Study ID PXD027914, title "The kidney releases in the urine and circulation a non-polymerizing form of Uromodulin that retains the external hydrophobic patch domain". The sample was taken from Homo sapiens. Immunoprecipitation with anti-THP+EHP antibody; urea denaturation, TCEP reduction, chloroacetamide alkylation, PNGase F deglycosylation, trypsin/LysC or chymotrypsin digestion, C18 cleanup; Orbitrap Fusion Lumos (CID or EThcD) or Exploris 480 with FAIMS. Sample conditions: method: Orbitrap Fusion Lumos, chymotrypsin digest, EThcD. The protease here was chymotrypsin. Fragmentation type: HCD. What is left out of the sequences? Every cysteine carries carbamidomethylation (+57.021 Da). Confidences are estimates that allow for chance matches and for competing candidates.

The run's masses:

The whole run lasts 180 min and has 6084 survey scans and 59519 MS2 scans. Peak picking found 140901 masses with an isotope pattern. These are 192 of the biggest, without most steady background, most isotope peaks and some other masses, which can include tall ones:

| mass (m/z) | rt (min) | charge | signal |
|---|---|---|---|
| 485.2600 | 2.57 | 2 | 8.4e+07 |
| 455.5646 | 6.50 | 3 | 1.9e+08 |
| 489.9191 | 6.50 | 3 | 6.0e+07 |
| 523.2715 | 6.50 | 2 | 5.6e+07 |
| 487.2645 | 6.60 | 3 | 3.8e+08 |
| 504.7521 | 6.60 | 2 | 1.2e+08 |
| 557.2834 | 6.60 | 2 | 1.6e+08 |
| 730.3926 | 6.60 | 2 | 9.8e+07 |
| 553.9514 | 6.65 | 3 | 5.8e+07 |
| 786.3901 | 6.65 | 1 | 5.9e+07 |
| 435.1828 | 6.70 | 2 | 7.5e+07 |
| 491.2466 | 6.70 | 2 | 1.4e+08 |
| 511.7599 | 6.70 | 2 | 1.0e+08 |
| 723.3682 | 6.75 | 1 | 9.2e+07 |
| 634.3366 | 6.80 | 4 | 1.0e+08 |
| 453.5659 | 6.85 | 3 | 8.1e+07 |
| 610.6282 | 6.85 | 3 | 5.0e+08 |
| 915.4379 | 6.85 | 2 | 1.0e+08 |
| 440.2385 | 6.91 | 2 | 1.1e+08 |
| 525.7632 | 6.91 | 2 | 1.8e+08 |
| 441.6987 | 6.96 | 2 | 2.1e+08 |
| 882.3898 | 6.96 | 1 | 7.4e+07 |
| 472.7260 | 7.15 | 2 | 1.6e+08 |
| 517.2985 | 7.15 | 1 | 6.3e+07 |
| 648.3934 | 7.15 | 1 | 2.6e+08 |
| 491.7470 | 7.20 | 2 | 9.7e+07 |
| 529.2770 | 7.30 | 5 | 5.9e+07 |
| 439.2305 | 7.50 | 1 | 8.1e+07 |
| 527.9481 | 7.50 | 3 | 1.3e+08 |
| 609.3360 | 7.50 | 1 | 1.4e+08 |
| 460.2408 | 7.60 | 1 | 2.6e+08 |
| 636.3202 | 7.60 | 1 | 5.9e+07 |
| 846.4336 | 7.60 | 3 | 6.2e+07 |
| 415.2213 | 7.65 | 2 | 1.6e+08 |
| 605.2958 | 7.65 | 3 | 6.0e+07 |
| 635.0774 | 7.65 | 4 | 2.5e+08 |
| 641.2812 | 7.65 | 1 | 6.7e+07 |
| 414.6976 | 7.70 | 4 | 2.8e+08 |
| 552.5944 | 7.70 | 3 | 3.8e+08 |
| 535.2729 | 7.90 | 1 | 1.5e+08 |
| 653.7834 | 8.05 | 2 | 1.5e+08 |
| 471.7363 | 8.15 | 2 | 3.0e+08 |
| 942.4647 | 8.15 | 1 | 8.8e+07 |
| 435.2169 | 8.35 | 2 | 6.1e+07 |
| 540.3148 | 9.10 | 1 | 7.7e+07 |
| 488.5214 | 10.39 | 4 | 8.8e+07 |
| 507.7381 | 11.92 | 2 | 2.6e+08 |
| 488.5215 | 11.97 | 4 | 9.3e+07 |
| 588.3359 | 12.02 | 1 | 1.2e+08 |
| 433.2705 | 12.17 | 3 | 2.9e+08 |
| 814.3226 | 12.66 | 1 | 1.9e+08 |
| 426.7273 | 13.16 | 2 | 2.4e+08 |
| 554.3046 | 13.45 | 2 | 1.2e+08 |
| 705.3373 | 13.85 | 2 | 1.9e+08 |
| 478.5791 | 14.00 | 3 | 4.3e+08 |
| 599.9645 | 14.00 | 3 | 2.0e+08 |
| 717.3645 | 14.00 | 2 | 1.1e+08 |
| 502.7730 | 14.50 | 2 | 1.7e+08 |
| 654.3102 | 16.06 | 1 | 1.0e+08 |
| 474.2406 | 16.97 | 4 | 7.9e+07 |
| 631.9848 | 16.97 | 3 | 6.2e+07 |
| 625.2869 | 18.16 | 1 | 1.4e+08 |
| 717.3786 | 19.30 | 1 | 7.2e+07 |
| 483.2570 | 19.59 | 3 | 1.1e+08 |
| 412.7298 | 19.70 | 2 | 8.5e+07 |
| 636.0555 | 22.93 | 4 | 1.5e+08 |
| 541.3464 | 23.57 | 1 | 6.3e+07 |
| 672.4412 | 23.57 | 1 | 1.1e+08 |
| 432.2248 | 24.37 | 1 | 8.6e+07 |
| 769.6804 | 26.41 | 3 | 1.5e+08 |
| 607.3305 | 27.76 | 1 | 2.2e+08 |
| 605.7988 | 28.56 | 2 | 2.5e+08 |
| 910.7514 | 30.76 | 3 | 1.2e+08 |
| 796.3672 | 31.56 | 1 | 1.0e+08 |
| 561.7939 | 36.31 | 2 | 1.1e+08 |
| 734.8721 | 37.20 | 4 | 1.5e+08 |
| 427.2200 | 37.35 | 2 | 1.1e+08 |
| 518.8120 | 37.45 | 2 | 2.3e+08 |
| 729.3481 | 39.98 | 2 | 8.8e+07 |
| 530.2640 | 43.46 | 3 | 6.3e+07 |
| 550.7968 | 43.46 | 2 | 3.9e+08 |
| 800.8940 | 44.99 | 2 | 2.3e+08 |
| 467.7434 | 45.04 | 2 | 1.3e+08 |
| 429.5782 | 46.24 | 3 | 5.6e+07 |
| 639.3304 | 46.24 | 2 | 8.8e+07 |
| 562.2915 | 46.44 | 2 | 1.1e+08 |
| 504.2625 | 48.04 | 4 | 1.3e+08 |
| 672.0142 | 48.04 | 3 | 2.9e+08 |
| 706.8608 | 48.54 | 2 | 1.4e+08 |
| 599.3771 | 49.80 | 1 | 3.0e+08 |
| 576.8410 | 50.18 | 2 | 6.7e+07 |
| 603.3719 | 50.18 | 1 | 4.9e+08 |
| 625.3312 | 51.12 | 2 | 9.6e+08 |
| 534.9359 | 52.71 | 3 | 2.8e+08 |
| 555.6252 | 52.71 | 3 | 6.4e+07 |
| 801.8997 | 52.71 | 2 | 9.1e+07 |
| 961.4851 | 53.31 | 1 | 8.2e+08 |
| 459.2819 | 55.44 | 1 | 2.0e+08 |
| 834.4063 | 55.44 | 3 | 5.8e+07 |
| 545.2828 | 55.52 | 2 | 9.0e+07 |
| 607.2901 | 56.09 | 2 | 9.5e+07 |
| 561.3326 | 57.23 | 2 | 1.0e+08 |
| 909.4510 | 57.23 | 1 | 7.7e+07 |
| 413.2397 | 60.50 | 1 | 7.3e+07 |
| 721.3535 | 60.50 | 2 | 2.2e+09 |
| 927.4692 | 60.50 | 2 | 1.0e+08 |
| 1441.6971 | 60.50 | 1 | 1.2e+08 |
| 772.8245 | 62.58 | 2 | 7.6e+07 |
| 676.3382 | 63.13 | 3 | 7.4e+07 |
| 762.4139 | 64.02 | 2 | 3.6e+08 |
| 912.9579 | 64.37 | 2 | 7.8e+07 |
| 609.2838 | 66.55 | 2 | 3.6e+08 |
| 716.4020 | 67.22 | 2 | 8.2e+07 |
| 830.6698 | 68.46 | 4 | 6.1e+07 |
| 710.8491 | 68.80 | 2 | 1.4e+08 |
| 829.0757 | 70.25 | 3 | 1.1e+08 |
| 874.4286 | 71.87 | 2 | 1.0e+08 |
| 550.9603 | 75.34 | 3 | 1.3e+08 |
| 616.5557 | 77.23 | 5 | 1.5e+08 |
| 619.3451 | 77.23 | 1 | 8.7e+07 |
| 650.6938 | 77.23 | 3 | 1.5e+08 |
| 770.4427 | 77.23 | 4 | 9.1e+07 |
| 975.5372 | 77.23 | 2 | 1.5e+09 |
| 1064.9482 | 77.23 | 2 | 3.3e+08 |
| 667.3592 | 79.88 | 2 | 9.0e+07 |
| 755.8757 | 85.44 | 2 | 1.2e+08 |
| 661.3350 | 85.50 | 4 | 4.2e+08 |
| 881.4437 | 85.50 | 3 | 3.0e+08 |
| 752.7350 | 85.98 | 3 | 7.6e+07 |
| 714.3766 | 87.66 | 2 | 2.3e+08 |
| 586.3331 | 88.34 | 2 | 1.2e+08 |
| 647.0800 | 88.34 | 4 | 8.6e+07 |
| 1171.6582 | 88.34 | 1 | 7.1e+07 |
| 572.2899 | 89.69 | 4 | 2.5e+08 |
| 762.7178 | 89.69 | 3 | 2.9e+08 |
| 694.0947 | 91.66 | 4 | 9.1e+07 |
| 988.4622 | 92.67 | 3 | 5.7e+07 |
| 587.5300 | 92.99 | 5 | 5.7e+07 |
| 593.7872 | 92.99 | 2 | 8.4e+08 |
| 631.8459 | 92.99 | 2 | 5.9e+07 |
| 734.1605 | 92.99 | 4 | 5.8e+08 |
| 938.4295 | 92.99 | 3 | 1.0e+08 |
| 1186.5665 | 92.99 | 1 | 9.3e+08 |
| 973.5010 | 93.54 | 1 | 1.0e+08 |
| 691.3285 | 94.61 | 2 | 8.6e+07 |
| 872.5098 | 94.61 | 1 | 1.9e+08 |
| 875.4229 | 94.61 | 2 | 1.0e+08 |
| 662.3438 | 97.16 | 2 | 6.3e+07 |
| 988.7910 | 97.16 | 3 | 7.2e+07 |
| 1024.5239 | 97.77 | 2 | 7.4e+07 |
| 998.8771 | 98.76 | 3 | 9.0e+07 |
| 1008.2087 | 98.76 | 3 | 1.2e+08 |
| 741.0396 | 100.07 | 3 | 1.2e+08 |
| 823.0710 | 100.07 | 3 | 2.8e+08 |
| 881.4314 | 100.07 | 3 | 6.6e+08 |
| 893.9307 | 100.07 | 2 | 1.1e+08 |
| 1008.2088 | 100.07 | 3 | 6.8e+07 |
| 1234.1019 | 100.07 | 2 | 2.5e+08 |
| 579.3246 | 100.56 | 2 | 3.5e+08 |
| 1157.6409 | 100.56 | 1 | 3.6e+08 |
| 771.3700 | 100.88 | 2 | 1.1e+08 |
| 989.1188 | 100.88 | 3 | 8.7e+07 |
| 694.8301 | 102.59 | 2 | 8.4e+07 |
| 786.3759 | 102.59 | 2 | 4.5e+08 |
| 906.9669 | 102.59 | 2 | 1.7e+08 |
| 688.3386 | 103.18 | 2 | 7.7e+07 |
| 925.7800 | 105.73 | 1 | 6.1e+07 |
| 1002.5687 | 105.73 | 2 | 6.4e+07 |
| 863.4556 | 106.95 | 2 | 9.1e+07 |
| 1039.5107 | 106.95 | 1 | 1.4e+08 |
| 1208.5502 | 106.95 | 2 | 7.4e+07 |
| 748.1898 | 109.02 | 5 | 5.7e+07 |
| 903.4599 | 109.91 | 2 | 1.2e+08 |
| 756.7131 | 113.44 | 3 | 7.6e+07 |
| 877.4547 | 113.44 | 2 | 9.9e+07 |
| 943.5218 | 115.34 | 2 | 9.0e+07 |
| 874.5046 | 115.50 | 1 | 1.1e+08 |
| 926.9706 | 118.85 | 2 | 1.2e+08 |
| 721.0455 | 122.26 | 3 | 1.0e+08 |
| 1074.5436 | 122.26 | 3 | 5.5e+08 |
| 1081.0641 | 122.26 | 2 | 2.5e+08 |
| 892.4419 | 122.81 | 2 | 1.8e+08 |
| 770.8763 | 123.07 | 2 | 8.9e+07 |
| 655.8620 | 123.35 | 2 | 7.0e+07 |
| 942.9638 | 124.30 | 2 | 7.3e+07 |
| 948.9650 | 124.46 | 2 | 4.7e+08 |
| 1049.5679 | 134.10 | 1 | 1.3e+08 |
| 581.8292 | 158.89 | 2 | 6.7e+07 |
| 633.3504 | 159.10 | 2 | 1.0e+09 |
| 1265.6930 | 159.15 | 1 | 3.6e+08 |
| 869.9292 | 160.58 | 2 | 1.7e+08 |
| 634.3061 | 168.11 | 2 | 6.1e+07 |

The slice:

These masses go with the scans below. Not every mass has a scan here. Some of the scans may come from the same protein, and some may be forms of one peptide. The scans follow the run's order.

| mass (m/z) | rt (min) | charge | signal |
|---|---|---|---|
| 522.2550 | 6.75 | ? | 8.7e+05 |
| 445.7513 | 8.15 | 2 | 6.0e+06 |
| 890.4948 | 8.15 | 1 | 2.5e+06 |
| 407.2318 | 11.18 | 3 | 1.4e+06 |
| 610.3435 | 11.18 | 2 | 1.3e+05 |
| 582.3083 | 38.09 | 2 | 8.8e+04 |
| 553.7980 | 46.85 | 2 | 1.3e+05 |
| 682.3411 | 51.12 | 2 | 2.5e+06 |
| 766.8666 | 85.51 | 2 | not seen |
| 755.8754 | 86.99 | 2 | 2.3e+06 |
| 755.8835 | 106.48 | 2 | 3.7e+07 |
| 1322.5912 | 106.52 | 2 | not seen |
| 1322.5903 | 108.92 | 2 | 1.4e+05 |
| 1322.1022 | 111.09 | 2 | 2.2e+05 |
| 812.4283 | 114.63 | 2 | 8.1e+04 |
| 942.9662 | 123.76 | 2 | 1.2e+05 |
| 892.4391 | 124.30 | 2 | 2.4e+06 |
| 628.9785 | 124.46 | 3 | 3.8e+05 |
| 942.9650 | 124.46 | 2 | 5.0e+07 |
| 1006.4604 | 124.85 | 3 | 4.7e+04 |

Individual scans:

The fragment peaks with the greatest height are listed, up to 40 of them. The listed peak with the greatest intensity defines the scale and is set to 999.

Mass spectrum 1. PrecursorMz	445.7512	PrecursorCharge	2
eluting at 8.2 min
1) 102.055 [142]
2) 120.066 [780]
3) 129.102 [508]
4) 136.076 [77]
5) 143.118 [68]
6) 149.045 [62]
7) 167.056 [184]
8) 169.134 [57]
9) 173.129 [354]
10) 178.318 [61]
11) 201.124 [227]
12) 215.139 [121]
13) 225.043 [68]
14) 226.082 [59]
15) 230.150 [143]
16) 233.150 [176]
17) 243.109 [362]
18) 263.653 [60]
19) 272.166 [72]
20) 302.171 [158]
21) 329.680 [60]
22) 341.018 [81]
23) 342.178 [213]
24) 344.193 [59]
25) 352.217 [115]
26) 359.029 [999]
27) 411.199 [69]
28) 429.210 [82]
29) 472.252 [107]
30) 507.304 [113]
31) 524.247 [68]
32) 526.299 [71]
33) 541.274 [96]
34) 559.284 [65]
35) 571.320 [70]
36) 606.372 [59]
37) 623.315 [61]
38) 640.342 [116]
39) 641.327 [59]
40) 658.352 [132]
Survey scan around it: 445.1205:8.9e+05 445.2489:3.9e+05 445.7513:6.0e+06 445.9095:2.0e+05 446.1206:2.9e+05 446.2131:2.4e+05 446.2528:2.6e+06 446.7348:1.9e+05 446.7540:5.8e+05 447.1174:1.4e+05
Proposed peptides: {"TKNQVSLT": 0.99}
Identified fragments: 102.055 = y1-H2O | 120.066 = y1 | 215.139 = y2-H2O | 230.150 = b2 | 233.150 = y2 | 302.171 = y3-H2O | 329.680 = b6(2+) | 342.178 = int(NQV) | 344.193 = b3 | 429.210 = int(NQVS) | 472.252 = b4 | 571.320 = b5 | 640.342 = b6-H2O | 641.327 = b6-NH3 | 658.352 = b6

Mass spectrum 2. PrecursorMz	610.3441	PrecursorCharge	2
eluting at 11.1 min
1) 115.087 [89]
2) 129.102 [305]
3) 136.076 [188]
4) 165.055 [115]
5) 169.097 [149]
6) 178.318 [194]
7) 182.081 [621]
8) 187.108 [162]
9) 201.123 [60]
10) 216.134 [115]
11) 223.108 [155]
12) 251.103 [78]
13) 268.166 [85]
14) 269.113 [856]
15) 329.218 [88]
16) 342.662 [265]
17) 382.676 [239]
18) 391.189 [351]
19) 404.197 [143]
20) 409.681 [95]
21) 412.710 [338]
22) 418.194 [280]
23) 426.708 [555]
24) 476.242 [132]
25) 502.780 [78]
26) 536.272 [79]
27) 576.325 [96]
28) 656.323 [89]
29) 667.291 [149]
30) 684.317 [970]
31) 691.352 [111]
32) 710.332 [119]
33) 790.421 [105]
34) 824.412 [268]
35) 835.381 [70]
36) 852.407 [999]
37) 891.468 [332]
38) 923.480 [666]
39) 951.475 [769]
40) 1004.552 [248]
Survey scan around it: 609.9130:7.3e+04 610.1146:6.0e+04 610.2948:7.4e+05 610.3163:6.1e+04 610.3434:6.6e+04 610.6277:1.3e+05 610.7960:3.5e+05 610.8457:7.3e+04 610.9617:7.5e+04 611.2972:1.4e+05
Proposed peptides: {"SKLTVDKSRW": 0.90}
Identified fragments: 216.134 = b2 | 329.218 = b3 | 502.780 = y8(2+) | 576.325 = y4 | 691.352 = y5 | 790.421 = y6 | 891.468 = y7 | 1004.552 = y8

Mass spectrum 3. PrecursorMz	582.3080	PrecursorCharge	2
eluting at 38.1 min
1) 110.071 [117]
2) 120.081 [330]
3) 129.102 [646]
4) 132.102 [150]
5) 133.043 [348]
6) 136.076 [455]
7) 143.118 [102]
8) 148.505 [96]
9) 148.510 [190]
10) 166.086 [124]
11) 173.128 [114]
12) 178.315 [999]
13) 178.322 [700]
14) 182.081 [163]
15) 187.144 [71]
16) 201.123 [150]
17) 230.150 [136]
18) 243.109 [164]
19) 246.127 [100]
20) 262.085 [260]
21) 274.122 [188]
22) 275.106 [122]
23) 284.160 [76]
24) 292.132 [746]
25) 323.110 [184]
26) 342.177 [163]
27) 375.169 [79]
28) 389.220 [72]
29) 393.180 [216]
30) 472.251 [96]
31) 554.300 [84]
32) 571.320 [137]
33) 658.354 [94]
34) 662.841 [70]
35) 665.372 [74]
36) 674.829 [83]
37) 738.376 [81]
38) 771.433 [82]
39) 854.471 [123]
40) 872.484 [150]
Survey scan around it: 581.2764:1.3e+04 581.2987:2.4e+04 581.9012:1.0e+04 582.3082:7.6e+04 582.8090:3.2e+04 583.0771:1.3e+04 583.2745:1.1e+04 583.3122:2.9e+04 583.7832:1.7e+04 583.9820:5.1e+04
Relative to scan 1, the neutral mass is about 273.11 Da heavier. Recurring here: that scan's b2, b4, b5 and b6. Moved by the same mass: that scan's y1 to 393.180 (y3 here).
Proposed peptides: {"TKNQVSLTCL": 0.99}
Identified fragments: 132.102 = y1 | 133.043 = immonium C(cam) | 230.150 = b2 | 274.122 = y2-H2O | 292.132 = y2 | 342.177 = int(NQV) | 375.169 = y3-H2O | 393.180 = y3 | 472.251 = b4 | 571.320 = b5 | 658.354 = b6 | 771.433 = b7 | 854.471 = b8-H2O | 872.484 = b8

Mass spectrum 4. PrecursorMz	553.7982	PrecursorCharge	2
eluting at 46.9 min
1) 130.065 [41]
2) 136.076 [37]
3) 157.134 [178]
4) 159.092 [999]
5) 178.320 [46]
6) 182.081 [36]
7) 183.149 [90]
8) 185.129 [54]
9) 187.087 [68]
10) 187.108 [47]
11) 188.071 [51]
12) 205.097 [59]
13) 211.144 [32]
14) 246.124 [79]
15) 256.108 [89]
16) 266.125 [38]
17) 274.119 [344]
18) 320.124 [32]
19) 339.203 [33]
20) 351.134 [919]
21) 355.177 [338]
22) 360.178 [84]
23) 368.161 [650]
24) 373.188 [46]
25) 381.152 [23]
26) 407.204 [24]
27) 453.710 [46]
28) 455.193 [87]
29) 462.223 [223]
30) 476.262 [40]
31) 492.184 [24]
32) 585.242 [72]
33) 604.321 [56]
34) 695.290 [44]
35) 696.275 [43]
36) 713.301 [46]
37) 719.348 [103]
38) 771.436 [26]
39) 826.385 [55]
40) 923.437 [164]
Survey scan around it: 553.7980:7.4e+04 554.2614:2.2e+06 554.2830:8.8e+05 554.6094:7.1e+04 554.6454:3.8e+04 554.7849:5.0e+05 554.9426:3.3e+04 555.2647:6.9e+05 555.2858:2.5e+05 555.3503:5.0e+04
Proposed peptides: unassigned

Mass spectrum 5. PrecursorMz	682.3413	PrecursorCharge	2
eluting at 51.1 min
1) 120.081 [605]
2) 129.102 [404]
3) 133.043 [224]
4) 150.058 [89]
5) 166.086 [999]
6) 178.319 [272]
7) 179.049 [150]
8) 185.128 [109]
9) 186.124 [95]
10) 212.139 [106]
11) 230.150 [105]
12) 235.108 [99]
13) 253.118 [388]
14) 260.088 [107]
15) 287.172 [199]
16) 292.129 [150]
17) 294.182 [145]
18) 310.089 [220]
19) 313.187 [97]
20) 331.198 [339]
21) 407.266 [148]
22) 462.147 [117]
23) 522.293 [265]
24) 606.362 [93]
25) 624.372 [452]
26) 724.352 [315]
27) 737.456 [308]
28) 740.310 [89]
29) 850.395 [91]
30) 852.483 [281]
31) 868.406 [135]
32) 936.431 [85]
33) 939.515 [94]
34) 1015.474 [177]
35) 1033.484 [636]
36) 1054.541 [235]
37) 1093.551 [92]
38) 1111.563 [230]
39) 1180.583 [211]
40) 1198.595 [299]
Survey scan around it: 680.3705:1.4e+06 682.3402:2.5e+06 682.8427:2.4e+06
Proposed peptides: {"KTTPPVLDSDGSF": 0.99}
Identified fragments: 120.081 = immonium F | 166.086 = y1 | 212.139 = b2-H2O | 230.150 = b2 | 235.108 = y2-H2O | 253.118 = y2 | 260.088 = int(SDG) | 292.129 = y3-H2O | 294.182 = int(PPV) | 313.187 = b3-H2O | 331.198 = b3 | 407.266 = int(PPVL) | 522.293 = int(PPVLD) | 606.362 = b6-H2O | 624.372 = b6 | 737.456 = b7 | 740.310 = y7 | 852.483 = b8 | 936.431 = y9 | 939.515 = b9 | 1015.474 = y10-H2O | 1033.484 = y10 | 1054.541 = b10 | 1093.551 = b11-H2O | 1111.563 = b11 | 1180.583 = b12-H2O | 1198.595 = b12

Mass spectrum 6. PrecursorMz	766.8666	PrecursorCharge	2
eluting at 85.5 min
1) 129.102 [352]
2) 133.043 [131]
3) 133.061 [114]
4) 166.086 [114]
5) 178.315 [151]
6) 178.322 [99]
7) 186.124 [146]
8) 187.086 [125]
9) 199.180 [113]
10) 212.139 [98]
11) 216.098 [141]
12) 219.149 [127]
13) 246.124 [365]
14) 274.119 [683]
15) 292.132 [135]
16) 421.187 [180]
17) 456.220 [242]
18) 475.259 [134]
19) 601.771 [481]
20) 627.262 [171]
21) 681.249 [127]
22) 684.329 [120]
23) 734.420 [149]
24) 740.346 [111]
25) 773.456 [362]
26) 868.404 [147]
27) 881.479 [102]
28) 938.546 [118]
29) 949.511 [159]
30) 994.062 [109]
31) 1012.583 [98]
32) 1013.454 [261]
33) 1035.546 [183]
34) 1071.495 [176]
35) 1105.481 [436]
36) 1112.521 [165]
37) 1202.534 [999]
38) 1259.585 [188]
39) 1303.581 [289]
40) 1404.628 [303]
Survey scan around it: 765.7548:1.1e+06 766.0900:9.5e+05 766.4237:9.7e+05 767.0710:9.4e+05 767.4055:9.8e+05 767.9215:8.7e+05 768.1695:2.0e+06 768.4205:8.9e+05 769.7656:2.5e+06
Proposed peptides: {"KTTPPVLDSDGSFF plus a sodium ion in place of a proton (+21.982 Da), site not determined": 0.40}
Identified fragments: 166.086 = y1 | 212.139 = b2-H2O | 681.249 = y6 | 684.329 = b13(2+) | 1105.481 = y10 | 1202.534 = y11 | 1303.581 = y12 | 1404.628 = y13

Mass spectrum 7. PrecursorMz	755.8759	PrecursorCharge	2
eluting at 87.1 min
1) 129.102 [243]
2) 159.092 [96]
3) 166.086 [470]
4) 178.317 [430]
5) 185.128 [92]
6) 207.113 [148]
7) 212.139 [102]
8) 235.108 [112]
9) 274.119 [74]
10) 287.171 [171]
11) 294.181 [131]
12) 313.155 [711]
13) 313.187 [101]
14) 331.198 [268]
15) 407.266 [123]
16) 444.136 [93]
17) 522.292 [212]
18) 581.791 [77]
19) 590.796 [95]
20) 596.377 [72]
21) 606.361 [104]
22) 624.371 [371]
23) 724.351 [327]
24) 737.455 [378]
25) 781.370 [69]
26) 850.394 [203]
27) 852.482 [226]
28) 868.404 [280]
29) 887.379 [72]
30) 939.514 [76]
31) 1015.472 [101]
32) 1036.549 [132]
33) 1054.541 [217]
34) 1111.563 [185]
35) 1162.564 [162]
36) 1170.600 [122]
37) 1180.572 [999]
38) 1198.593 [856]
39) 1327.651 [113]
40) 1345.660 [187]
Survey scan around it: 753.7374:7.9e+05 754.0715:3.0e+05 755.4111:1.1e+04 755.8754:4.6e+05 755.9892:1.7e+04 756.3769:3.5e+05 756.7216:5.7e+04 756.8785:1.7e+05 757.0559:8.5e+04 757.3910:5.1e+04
Compared with scan 5, this peptide measures about 147.07 Da heavier. Recurring here: that scan's b6, b7, b8, b9, b10, b11, b12 and y1. Shifted by that mass: scan 5's y7 to 887.379 (y8 here).
Proposed peptides: {"KTTPPVLDSDGSFF": 0.99}
Identified fragments: 166.086 = y1 | 207.113 = int(SF-CO) | 212.139 = b2-H2O | 235.108 = int(SF) | 294.181 = int(PPV) | 313.155 = y2 | 313.187 = b3-H2O | 331.198 = b3 | 407.266 = int(PPVL) | 522.292 = int(PPVLD) | 590.796 = b12-H2O(2+) | 596.377 = a6 | 606.361 = b6-H2O | 624.371 = b6 | 737.455 = b7 | 852.482 = b8 | 887.379 = y8 | 939.514 = b9 | 1054.541 = b10 | 1111.563 = b11 | 1170.600 = a12 | 1198.593 = b12 | 1327.651 = b13-H2O | 1345.660 = b13

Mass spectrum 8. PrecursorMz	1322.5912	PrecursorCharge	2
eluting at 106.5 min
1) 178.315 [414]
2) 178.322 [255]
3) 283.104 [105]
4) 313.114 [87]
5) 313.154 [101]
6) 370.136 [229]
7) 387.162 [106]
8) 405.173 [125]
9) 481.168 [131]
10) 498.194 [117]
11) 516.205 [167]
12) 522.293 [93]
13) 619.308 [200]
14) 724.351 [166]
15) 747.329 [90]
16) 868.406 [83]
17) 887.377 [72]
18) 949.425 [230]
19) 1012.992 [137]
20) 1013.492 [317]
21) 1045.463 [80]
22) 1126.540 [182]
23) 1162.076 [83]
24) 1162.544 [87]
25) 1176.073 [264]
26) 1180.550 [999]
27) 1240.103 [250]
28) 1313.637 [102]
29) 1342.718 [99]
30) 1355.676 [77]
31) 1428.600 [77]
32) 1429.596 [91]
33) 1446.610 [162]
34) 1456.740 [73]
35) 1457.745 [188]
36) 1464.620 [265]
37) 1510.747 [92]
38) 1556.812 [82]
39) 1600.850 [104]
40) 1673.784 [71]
Proposed peptides: {"ESNGQPENN(deam)YKTTPPVLDSDGSFF": 0.45, "ESNGQPEN(deam)NYKTTPPVLDSDGSFF": 0.45}
Localization is not certain.
Identified fragments (best match): 313.114 = b3-H2O | 313.154 = y2 | 370.136 = b4-H2O | 387.162 = int(SNGQ) | 498.194 = b5-H2O | 516.205 = b5 | 522.293 = int(PPVLD) | 747.329 = int(PENN(deam)YK) | 887.377 = y8 | 1162.544 = y11-H2O | 1180.550 = y11 | 1446.610 = b13-H2O | 1464.620 = b13 | 1510.747 = y14

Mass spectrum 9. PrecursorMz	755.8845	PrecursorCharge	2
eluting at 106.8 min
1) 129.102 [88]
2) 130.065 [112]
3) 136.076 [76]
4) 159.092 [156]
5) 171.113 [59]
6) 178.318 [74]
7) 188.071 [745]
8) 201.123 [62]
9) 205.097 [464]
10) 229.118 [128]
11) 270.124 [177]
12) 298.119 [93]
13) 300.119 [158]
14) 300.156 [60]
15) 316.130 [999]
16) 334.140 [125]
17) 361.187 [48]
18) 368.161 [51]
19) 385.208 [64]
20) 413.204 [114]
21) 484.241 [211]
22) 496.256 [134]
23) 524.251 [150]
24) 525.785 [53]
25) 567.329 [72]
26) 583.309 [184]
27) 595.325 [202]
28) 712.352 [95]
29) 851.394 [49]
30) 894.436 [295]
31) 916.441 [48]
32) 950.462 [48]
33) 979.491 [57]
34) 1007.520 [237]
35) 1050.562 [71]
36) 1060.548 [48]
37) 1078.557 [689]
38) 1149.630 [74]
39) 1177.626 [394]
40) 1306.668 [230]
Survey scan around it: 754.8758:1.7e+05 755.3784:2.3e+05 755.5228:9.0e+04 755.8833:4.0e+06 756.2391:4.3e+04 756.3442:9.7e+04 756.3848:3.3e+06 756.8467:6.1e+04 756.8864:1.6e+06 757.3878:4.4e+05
Proposed peptides: {"VKGFYPSDIAVEW": 0.99}
Identified fragments: 136.076 = immonium Y | 159.092 = immonium W | 171.113 = int(AV) | 201.123 = int(DI-CO) | 205.097 = y1 | 229.118 = int(DI) | 300.119 = int(PSD) | 300.156 = int(DIA) | 316.130 = y2-H2O | 334.140 = y2 | 368.161 = int(GFY) | 413.204 = int(PSDI) | 484.241 = int(PSDIA) | 496.256 = int(KGFY) | 567.329 = a5 | 583.309 = int(PSDIAV) | 595.325 = b5 | 894.436 = b8 | 916.441 = y8 | 1007.520 = b9 | 1050.562 = a10 | 1060.548 = b10-H2O | 1078.557 = b10 | 1149.630 = a11 | 1177.626 = b11 | 1306.668 = b12

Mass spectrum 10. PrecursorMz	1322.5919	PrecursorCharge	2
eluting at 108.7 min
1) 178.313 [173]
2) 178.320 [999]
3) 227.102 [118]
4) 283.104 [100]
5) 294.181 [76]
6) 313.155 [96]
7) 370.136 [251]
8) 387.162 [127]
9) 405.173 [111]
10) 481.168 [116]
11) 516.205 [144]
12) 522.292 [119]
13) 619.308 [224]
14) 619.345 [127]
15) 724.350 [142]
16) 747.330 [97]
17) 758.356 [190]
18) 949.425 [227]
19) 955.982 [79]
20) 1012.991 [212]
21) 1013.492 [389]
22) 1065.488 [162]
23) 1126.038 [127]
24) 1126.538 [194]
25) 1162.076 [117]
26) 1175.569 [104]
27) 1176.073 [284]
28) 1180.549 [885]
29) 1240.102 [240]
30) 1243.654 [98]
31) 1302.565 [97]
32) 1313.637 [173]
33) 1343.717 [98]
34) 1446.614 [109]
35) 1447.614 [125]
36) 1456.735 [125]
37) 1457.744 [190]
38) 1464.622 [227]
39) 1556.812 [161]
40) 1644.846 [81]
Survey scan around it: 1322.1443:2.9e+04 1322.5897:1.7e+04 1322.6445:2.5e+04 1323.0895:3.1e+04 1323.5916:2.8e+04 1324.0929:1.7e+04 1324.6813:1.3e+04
Proposed peptides: {"ESNGQPEN(deam)NYKTTPPVLDSDGSFF": 0.30, "ESNGQPENN(deam)YKTTPPVLDSDGSFF": 0.25}
Localization is not certain.
Identified fragments (best match): 294.181 = int(PPV) | 313.155 = y2 | 370.136 = b4-H2O | 387.162 = int(SNGQ) | 516.205 = b5 | 522.292 = int(PPVLD) | 747.330 = int(PEN(deam)NYK) | 1065.488 = y10-H2O | 1180.549 = y11 | 1446.614 = b13-H2O | 1447.614 = b13-NH3 | 1464.622 = b13

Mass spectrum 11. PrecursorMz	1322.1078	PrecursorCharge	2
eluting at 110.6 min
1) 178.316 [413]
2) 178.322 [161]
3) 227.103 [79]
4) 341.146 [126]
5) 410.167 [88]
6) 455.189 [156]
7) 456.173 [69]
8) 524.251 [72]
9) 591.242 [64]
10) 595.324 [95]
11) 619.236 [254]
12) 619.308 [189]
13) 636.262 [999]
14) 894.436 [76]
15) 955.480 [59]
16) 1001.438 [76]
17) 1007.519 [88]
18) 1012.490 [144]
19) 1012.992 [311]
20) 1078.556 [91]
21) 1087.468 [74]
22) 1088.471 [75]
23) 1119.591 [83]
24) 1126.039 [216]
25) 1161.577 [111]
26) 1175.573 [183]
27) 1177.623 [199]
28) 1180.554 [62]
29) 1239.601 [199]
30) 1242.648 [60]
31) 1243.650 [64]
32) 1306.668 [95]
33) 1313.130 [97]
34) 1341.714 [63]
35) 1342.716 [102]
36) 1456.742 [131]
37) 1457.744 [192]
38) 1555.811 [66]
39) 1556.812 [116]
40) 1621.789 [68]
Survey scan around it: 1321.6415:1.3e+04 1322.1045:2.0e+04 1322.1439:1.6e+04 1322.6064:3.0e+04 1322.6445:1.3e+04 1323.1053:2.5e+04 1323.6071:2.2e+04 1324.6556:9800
Relative to scan 9, this peptide measures about 1132.45 Da heavier. The peaks in common include scan 9's b5, b8, b9, b10, b11 and b12.
Proposed peptides: {"VKGFYPSDIAVEWESNGQPENNY": 0.90}
Identified fragments: 341.146 = int(PEN) | 410.167 = y3 | 455.189 = int(PENN) | 595.324 = b5 | 619.236 = y5-NH3 | 636.262 = y5 | 894.436 = b8 | 1007.519 = b9 | 1078.556 = b10 | 1177.623 = b11 | 1306.668 = b12 | 1621.789 = b14

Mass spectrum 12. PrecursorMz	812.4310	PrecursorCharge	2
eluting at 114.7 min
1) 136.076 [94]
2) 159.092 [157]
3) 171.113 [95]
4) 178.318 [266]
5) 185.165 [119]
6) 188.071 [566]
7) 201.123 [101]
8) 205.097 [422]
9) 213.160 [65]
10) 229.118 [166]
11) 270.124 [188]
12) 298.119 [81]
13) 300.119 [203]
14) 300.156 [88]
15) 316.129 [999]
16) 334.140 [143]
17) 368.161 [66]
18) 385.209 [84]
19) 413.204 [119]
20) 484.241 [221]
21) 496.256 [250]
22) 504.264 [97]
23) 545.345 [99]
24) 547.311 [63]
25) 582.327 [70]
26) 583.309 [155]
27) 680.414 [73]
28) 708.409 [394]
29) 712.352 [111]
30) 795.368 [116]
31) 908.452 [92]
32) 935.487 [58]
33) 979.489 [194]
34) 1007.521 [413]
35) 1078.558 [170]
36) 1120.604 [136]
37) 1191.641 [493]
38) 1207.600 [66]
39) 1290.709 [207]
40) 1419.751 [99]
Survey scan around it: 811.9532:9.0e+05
Against scan 9, this peptide measures about 113.09 Da heavier. Recurring here: scan 9's y1 and y2. Moved by the same mass: scan 9's b5 to 708.409 (b6 here), b8 to 1007.521 (b9 here), b9 to 1120.604 (b10 here), b10 to 1191.641 (b11 here), b11 to 1290.709 (b12 here).
Proposed peptides: {"LVKGFYPSDIAVEW": 0.90}
Identified fragments: 136.076 = immonium Y | 159.092 = immonium W | 171.113 = int(AV) | 185.165 = a2 | 201.123 = int(DI-CO) | 205.097 = y1 | 213.160 = b2 | 229.118 = int(DI) | 300.119 = int(PSD) | 300.156 = int(DIA) | 316.129 = y2-H2O | 334.140 = y2 | 368.161 = int(GFY) | 413.204 = int(PSDI) | 484.241 = int(PSDIA) | 496.256 = int(KGFY) | 504.264 = b9(2+) | 545.345 = b5 | 583.309 = int(PSDIAV) | 680.414 = a6 | 708.409 = b6 | 1007.521 = b9 | 1120.604 = b10 | 1191.641 = b11 | 1290.709 = b12 | 1419.751 = b13

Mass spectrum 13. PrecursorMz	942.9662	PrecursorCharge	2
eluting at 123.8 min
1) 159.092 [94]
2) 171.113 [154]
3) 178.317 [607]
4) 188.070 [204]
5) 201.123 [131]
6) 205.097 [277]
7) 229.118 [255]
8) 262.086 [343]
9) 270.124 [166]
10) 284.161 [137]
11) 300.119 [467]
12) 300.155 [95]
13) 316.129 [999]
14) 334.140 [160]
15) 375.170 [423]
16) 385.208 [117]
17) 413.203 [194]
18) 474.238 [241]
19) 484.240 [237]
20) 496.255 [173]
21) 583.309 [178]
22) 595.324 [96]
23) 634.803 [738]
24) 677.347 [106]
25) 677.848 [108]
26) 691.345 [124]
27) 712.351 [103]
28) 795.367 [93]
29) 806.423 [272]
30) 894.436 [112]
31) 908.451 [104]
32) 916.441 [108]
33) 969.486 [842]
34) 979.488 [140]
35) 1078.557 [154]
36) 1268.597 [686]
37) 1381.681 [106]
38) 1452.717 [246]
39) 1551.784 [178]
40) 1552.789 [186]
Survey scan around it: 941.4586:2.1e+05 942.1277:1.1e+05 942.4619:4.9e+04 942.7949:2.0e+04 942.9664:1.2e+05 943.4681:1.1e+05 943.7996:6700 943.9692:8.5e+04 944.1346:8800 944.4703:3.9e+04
Compared with scan 12, the neutral mass is about 261.07 Da heavier. Recurring here: that scan's y1 and y2. Moved by the same mass, divided by the ion's charge: scan 12's b2 to 474.238 (b4 here), b5 to 806.423 (b7 here), b6 to 969.486 (b8 here), b9 to 1268.597 (b11 here), b9(2+) to 634.803 (b11(2+) here).
Proposed peptides: {"TCLVKGFYPSDIAVEW": 0.99}
Identified fragments: 159.092 = immonium W | 171.113 = int(AV) | 201.123 = int(DI-CO) | 205.097 = y1 | 229.118 = int(DI) | 262.086 = b2 | 300.119 = int(PSD) | 300.155 = int(DIA) | 316.129 = y2-H2O | 334.140 = y2 | 375.170 = b3 | 413.203 = int(PSDI) | 474.238 = b4 | 484.240 = int(PSDIA) | 496.255 = int(KGFY) | 583.309 = int(PSDIAV) | 634.803 = b11(2+) | 691.345 = b12(2+) | 806.423 = b7 | 916.441 = y8 | 969.486 = b8 | 1268.597 = b11 | 1381.681 = b12 | 1452.717 = b13 | 1551.784 = b14 | 1552.789 = b14 iso1

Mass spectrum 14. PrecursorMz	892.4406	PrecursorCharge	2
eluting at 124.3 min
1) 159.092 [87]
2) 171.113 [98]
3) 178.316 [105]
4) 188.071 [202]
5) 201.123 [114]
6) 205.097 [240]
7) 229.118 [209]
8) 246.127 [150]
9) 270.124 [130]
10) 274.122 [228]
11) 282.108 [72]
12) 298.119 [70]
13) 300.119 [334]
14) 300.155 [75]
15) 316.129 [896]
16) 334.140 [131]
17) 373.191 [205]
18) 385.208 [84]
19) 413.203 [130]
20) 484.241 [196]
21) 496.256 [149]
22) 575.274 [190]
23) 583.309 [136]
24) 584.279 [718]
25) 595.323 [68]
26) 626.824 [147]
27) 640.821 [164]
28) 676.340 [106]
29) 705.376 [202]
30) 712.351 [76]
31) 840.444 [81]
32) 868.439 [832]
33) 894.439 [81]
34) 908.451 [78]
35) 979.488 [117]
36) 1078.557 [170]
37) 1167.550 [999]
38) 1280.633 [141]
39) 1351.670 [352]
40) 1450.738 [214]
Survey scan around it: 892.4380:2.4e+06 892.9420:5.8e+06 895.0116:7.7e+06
Against scan 13, the neutral mass is about 101.05 Da lighter. Recurring here: that scan's y1 and y2. Shifted by that mass: that scan's b3 to 274.122 (b2 here), b4 to 373.191 (b3 here), b7 to 705.376 (b6 here), b8 to 868.439 (b7 here), b11 to 1167.550 (b10 here).
Proposed peptides: {"CLVKGFYPSDIAVEW": 0.99}
Identified fragments: 159.092 = immonium W | 171.113 = int(AV) | 201.123 = int(DI-CO) | 205.097 = y1 | 229.118 = int(DI) | 246.127 = a2 | 274.122 = b2 | 282.108 = int(PSD-H2O) | 300.119 = int(PSD) | 300.155 = int(DIA) | 316.129 = y2-H2O | 334.140 = y2 | 373.191 = b3 | 413.203 = int(PSDI) | 484.241 = int(PSDIA) | 496.256 = int(KGFY) | 575.274 = b10-H2O(2+) | 583.309 = int(PSDIAV) | 584.279 = b10(2+) | 640.821 = b11(2+) | 676.340 = b12(2+) | 705.376 = b6 | 840.444 = a7 | 868.439 = b7 | 1167.550 = b10 | 1280.633 = b11 | 1351.670 = b12 | 1450.738 = b13

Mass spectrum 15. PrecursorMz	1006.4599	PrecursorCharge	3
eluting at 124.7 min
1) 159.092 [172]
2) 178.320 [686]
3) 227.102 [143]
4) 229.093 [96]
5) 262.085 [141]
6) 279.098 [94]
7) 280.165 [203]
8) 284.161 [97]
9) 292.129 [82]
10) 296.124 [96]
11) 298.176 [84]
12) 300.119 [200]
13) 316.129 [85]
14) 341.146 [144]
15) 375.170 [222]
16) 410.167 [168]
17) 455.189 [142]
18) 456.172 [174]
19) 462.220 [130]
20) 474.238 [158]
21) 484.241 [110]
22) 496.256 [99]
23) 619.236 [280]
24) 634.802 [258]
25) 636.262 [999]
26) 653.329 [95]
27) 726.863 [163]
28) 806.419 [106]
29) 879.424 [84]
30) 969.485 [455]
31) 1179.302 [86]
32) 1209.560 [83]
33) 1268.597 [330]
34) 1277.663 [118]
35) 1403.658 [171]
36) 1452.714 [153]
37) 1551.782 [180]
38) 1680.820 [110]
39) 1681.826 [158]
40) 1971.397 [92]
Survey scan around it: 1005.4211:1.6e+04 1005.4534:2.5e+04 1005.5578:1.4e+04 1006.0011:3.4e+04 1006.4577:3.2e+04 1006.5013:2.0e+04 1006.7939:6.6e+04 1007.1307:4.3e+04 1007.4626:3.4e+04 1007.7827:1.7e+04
Against scan 11, this peptide measures about 374.16 Da heavier. Shared peaks include scan 11's y3 and y5. Moved by the same mass: that scan's b5 to 969.485 (b8 here), b8 to 1268.597 (b11 here), b10 to 1452.714 (b13 here), b11 to 1551.782 (b14 here), b12 to 1680.820 (b15 here).
Proposed peptides: {"TCLVKGFYPSDIAVEWESNGQPENNY": 0.90}
Identified fragments: 159.092 = immonium W | 227.102 = int(PE) | 229.093 = int(NN) | 262.085 = b2 | 279.098 = y2-NH3 | 296.124 = y2 | 300.119 = int(PSD) | 316.129 = int(EW) | 341.146 = int(PEN) | 375.170 = b3 | 410.167 = y3 | 455.189 = int(PENN) | 474.238 = b4 | 484.241 = int(PSDIA) | 496.256 = int(KGFY) | 619.236 = y5-NH3 | 634.802 = b11(2+) | 636.262 = y5 | 726.863 = b13(2+) | 806.419 = b7 | 969.485 = b8 | 1268.597 = b11 | 1452.714 = b13 | 1551.782 = b14 | 1680.820 = b15 | 1681.826 = b15 iso1

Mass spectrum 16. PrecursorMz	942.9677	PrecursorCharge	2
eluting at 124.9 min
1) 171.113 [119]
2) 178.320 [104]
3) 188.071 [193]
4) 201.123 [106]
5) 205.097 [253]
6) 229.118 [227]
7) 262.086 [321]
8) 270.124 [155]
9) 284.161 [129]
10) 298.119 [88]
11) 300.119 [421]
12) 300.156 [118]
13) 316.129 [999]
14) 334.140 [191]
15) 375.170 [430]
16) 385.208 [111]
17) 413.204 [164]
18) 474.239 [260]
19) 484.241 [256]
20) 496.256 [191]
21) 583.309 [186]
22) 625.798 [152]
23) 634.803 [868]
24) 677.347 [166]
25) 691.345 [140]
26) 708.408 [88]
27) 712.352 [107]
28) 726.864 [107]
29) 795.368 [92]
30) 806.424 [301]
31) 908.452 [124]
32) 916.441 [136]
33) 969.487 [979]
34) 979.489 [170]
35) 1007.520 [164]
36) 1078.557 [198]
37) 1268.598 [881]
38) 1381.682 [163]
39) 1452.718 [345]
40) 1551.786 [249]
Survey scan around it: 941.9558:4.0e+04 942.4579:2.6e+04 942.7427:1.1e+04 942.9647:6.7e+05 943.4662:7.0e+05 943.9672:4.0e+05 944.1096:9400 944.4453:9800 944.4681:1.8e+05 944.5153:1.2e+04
The same precursor as scan 13. Shared peaks include that scan's b11(2+), b12, b12(2+), b13, b14, y1, y2 and y8.
Proposed peptides: {"TCLVKGFYPSDIAVEW": 0.99}
Identified fragments: 171.113 = int(AV) | 201.123 = int(DI-CO) | 205.097 = y1 | 229.118 = int(DI) | 262.086 = b2 | 300.119 = int(PSD) | 300.156 = int(DIA) | 316.129 = y2-H2O | 334.140 = y2 | 375.170 = b3 | 413.204 = int(PSDI) | 474.239 = b4 | 484.241 = int(PSDIA) | 496.256 = int(KGFY) | 583.309 = int(PSDIAV) | 625.798 = b11-H2O(2+) | 634.803 = b11(2+) | 691.345 = b12(2+) | 726.864 = b13(2+) | 806.424 = b7 | 916.441 = y8 | 969.487 = b8 | 1268.598 = b11 | 1381.682 = b12 | 1452.718 = b13 | 1551.786 = b14

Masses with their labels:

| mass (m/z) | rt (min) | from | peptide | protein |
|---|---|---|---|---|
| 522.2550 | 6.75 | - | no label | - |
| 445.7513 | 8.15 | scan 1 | TKNQVSLT | Immunoglobulin gamma-1 heavy chain (P0DOX5) (or a close relative) |
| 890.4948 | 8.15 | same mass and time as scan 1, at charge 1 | TKNQVSLT | Immunoglobulin gamma-1 heavy chain (P0DOX5) (or a close relative) |
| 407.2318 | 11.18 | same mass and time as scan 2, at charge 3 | SKLTVDKSRW | Immunoglobulin gamma-1 heavy chain (P0DOX5) (or a close relative) |
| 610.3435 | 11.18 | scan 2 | SKLTVDKSRW | Immunoglobulin gamma-1 heavy chain (P0DOX5) (or a close relative) |
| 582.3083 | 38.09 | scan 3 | TKNQVSLTCL | Immunoglobulin gamma-1 heavy chain (P0DOX5) (or a close relative) |
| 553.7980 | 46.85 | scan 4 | no label | - |
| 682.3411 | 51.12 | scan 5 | KTTPPVLDSDGSF | Immunoglobulin gamma-1 heavy chain (P0DOX5) (or a close relative) |
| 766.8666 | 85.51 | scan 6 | KTTPPVLDSDGSFF + a sodium ion in place of a proton (+21.982 Da) (site open) (only a guess) | Immunoglobulin gamma-1 heavy chain (P0DOX5) (or a close relative), if the peptide is right |
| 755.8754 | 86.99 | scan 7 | KTTPPVLDSDGSFF | Immunoglobulin gamma-1 heavy chain (P0DOX5) (or a close relative) |
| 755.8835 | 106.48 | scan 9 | VKGFYPSDIAVEW | Immunoglobulin gamma-1 heavy chain (P0DOX5) (or a close relative) |
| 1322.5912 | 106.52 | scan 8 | ESNGQPENN(deam)YKTTPPVLDSDGSFF (site uncertain) | Immunoglobulin gamma-1 heavy chain (P0DOX5) (or a close relative) |
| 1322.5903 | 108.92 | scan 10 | ESNGQPEN(deam)NYKTTPPVLDSDGSFF (only a guess) | Immunoglobulin gamma-1 heavy chain (P0DOX5) (or a close relative), if the peptide is right |
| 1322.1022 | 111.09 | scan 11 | VKGFYPSDIAVEWESNGQPENNY | Immunoglobulin gamma-1 heavy chain (P0DOX5) (or a close relative) |
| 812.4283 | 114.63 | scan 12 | LVKGFYPSDIAVEW | Immunoglobulin gamma-1 heavy chain (P0DOX5) (or a close relative) |
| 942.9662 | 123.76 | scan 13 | TCLVKGFYPSDIAVEW | Immunoglobulin gamma-1 heavy chain (P0DOX5) (or a close relative) |
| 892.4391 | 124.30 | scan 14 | CLVKGFYPSDIAVEW | Immunoglobulin gamma-1 heavy chain (P0DOX5) (or a close relative) |
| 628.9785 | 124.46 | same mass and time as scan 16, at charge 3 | TCLVKGFYPSDIAVEW | Immunoglobulin gamma-1 heavy chain (P0DOX5) (or a close relative) |
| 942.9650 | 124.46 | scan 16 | TCLVKGFYPSDIAVEW | Immunoglobulin gamma-1 heavy chain (P0DOX5) (or a close relative) |
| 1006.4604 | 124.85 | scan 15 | TCLVKGFYPSDIAVEWESNGQPENNY | Immunoglobulin gamma-1 heavy chain (P0DOX5) (or a close relative) |

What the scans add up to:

- Scans 1, 2, 3, 5, 7, 8, 9, 11, 12, 13, 14, 15 and 16: 12 peptides of Immunoglobulin gamma-1 heavy chain (P0DOX5). These scans cover residues 361-407 and 410-419 of its 449 residues. Each could also come from a close relative. Scans 6 and 10 may belong here too.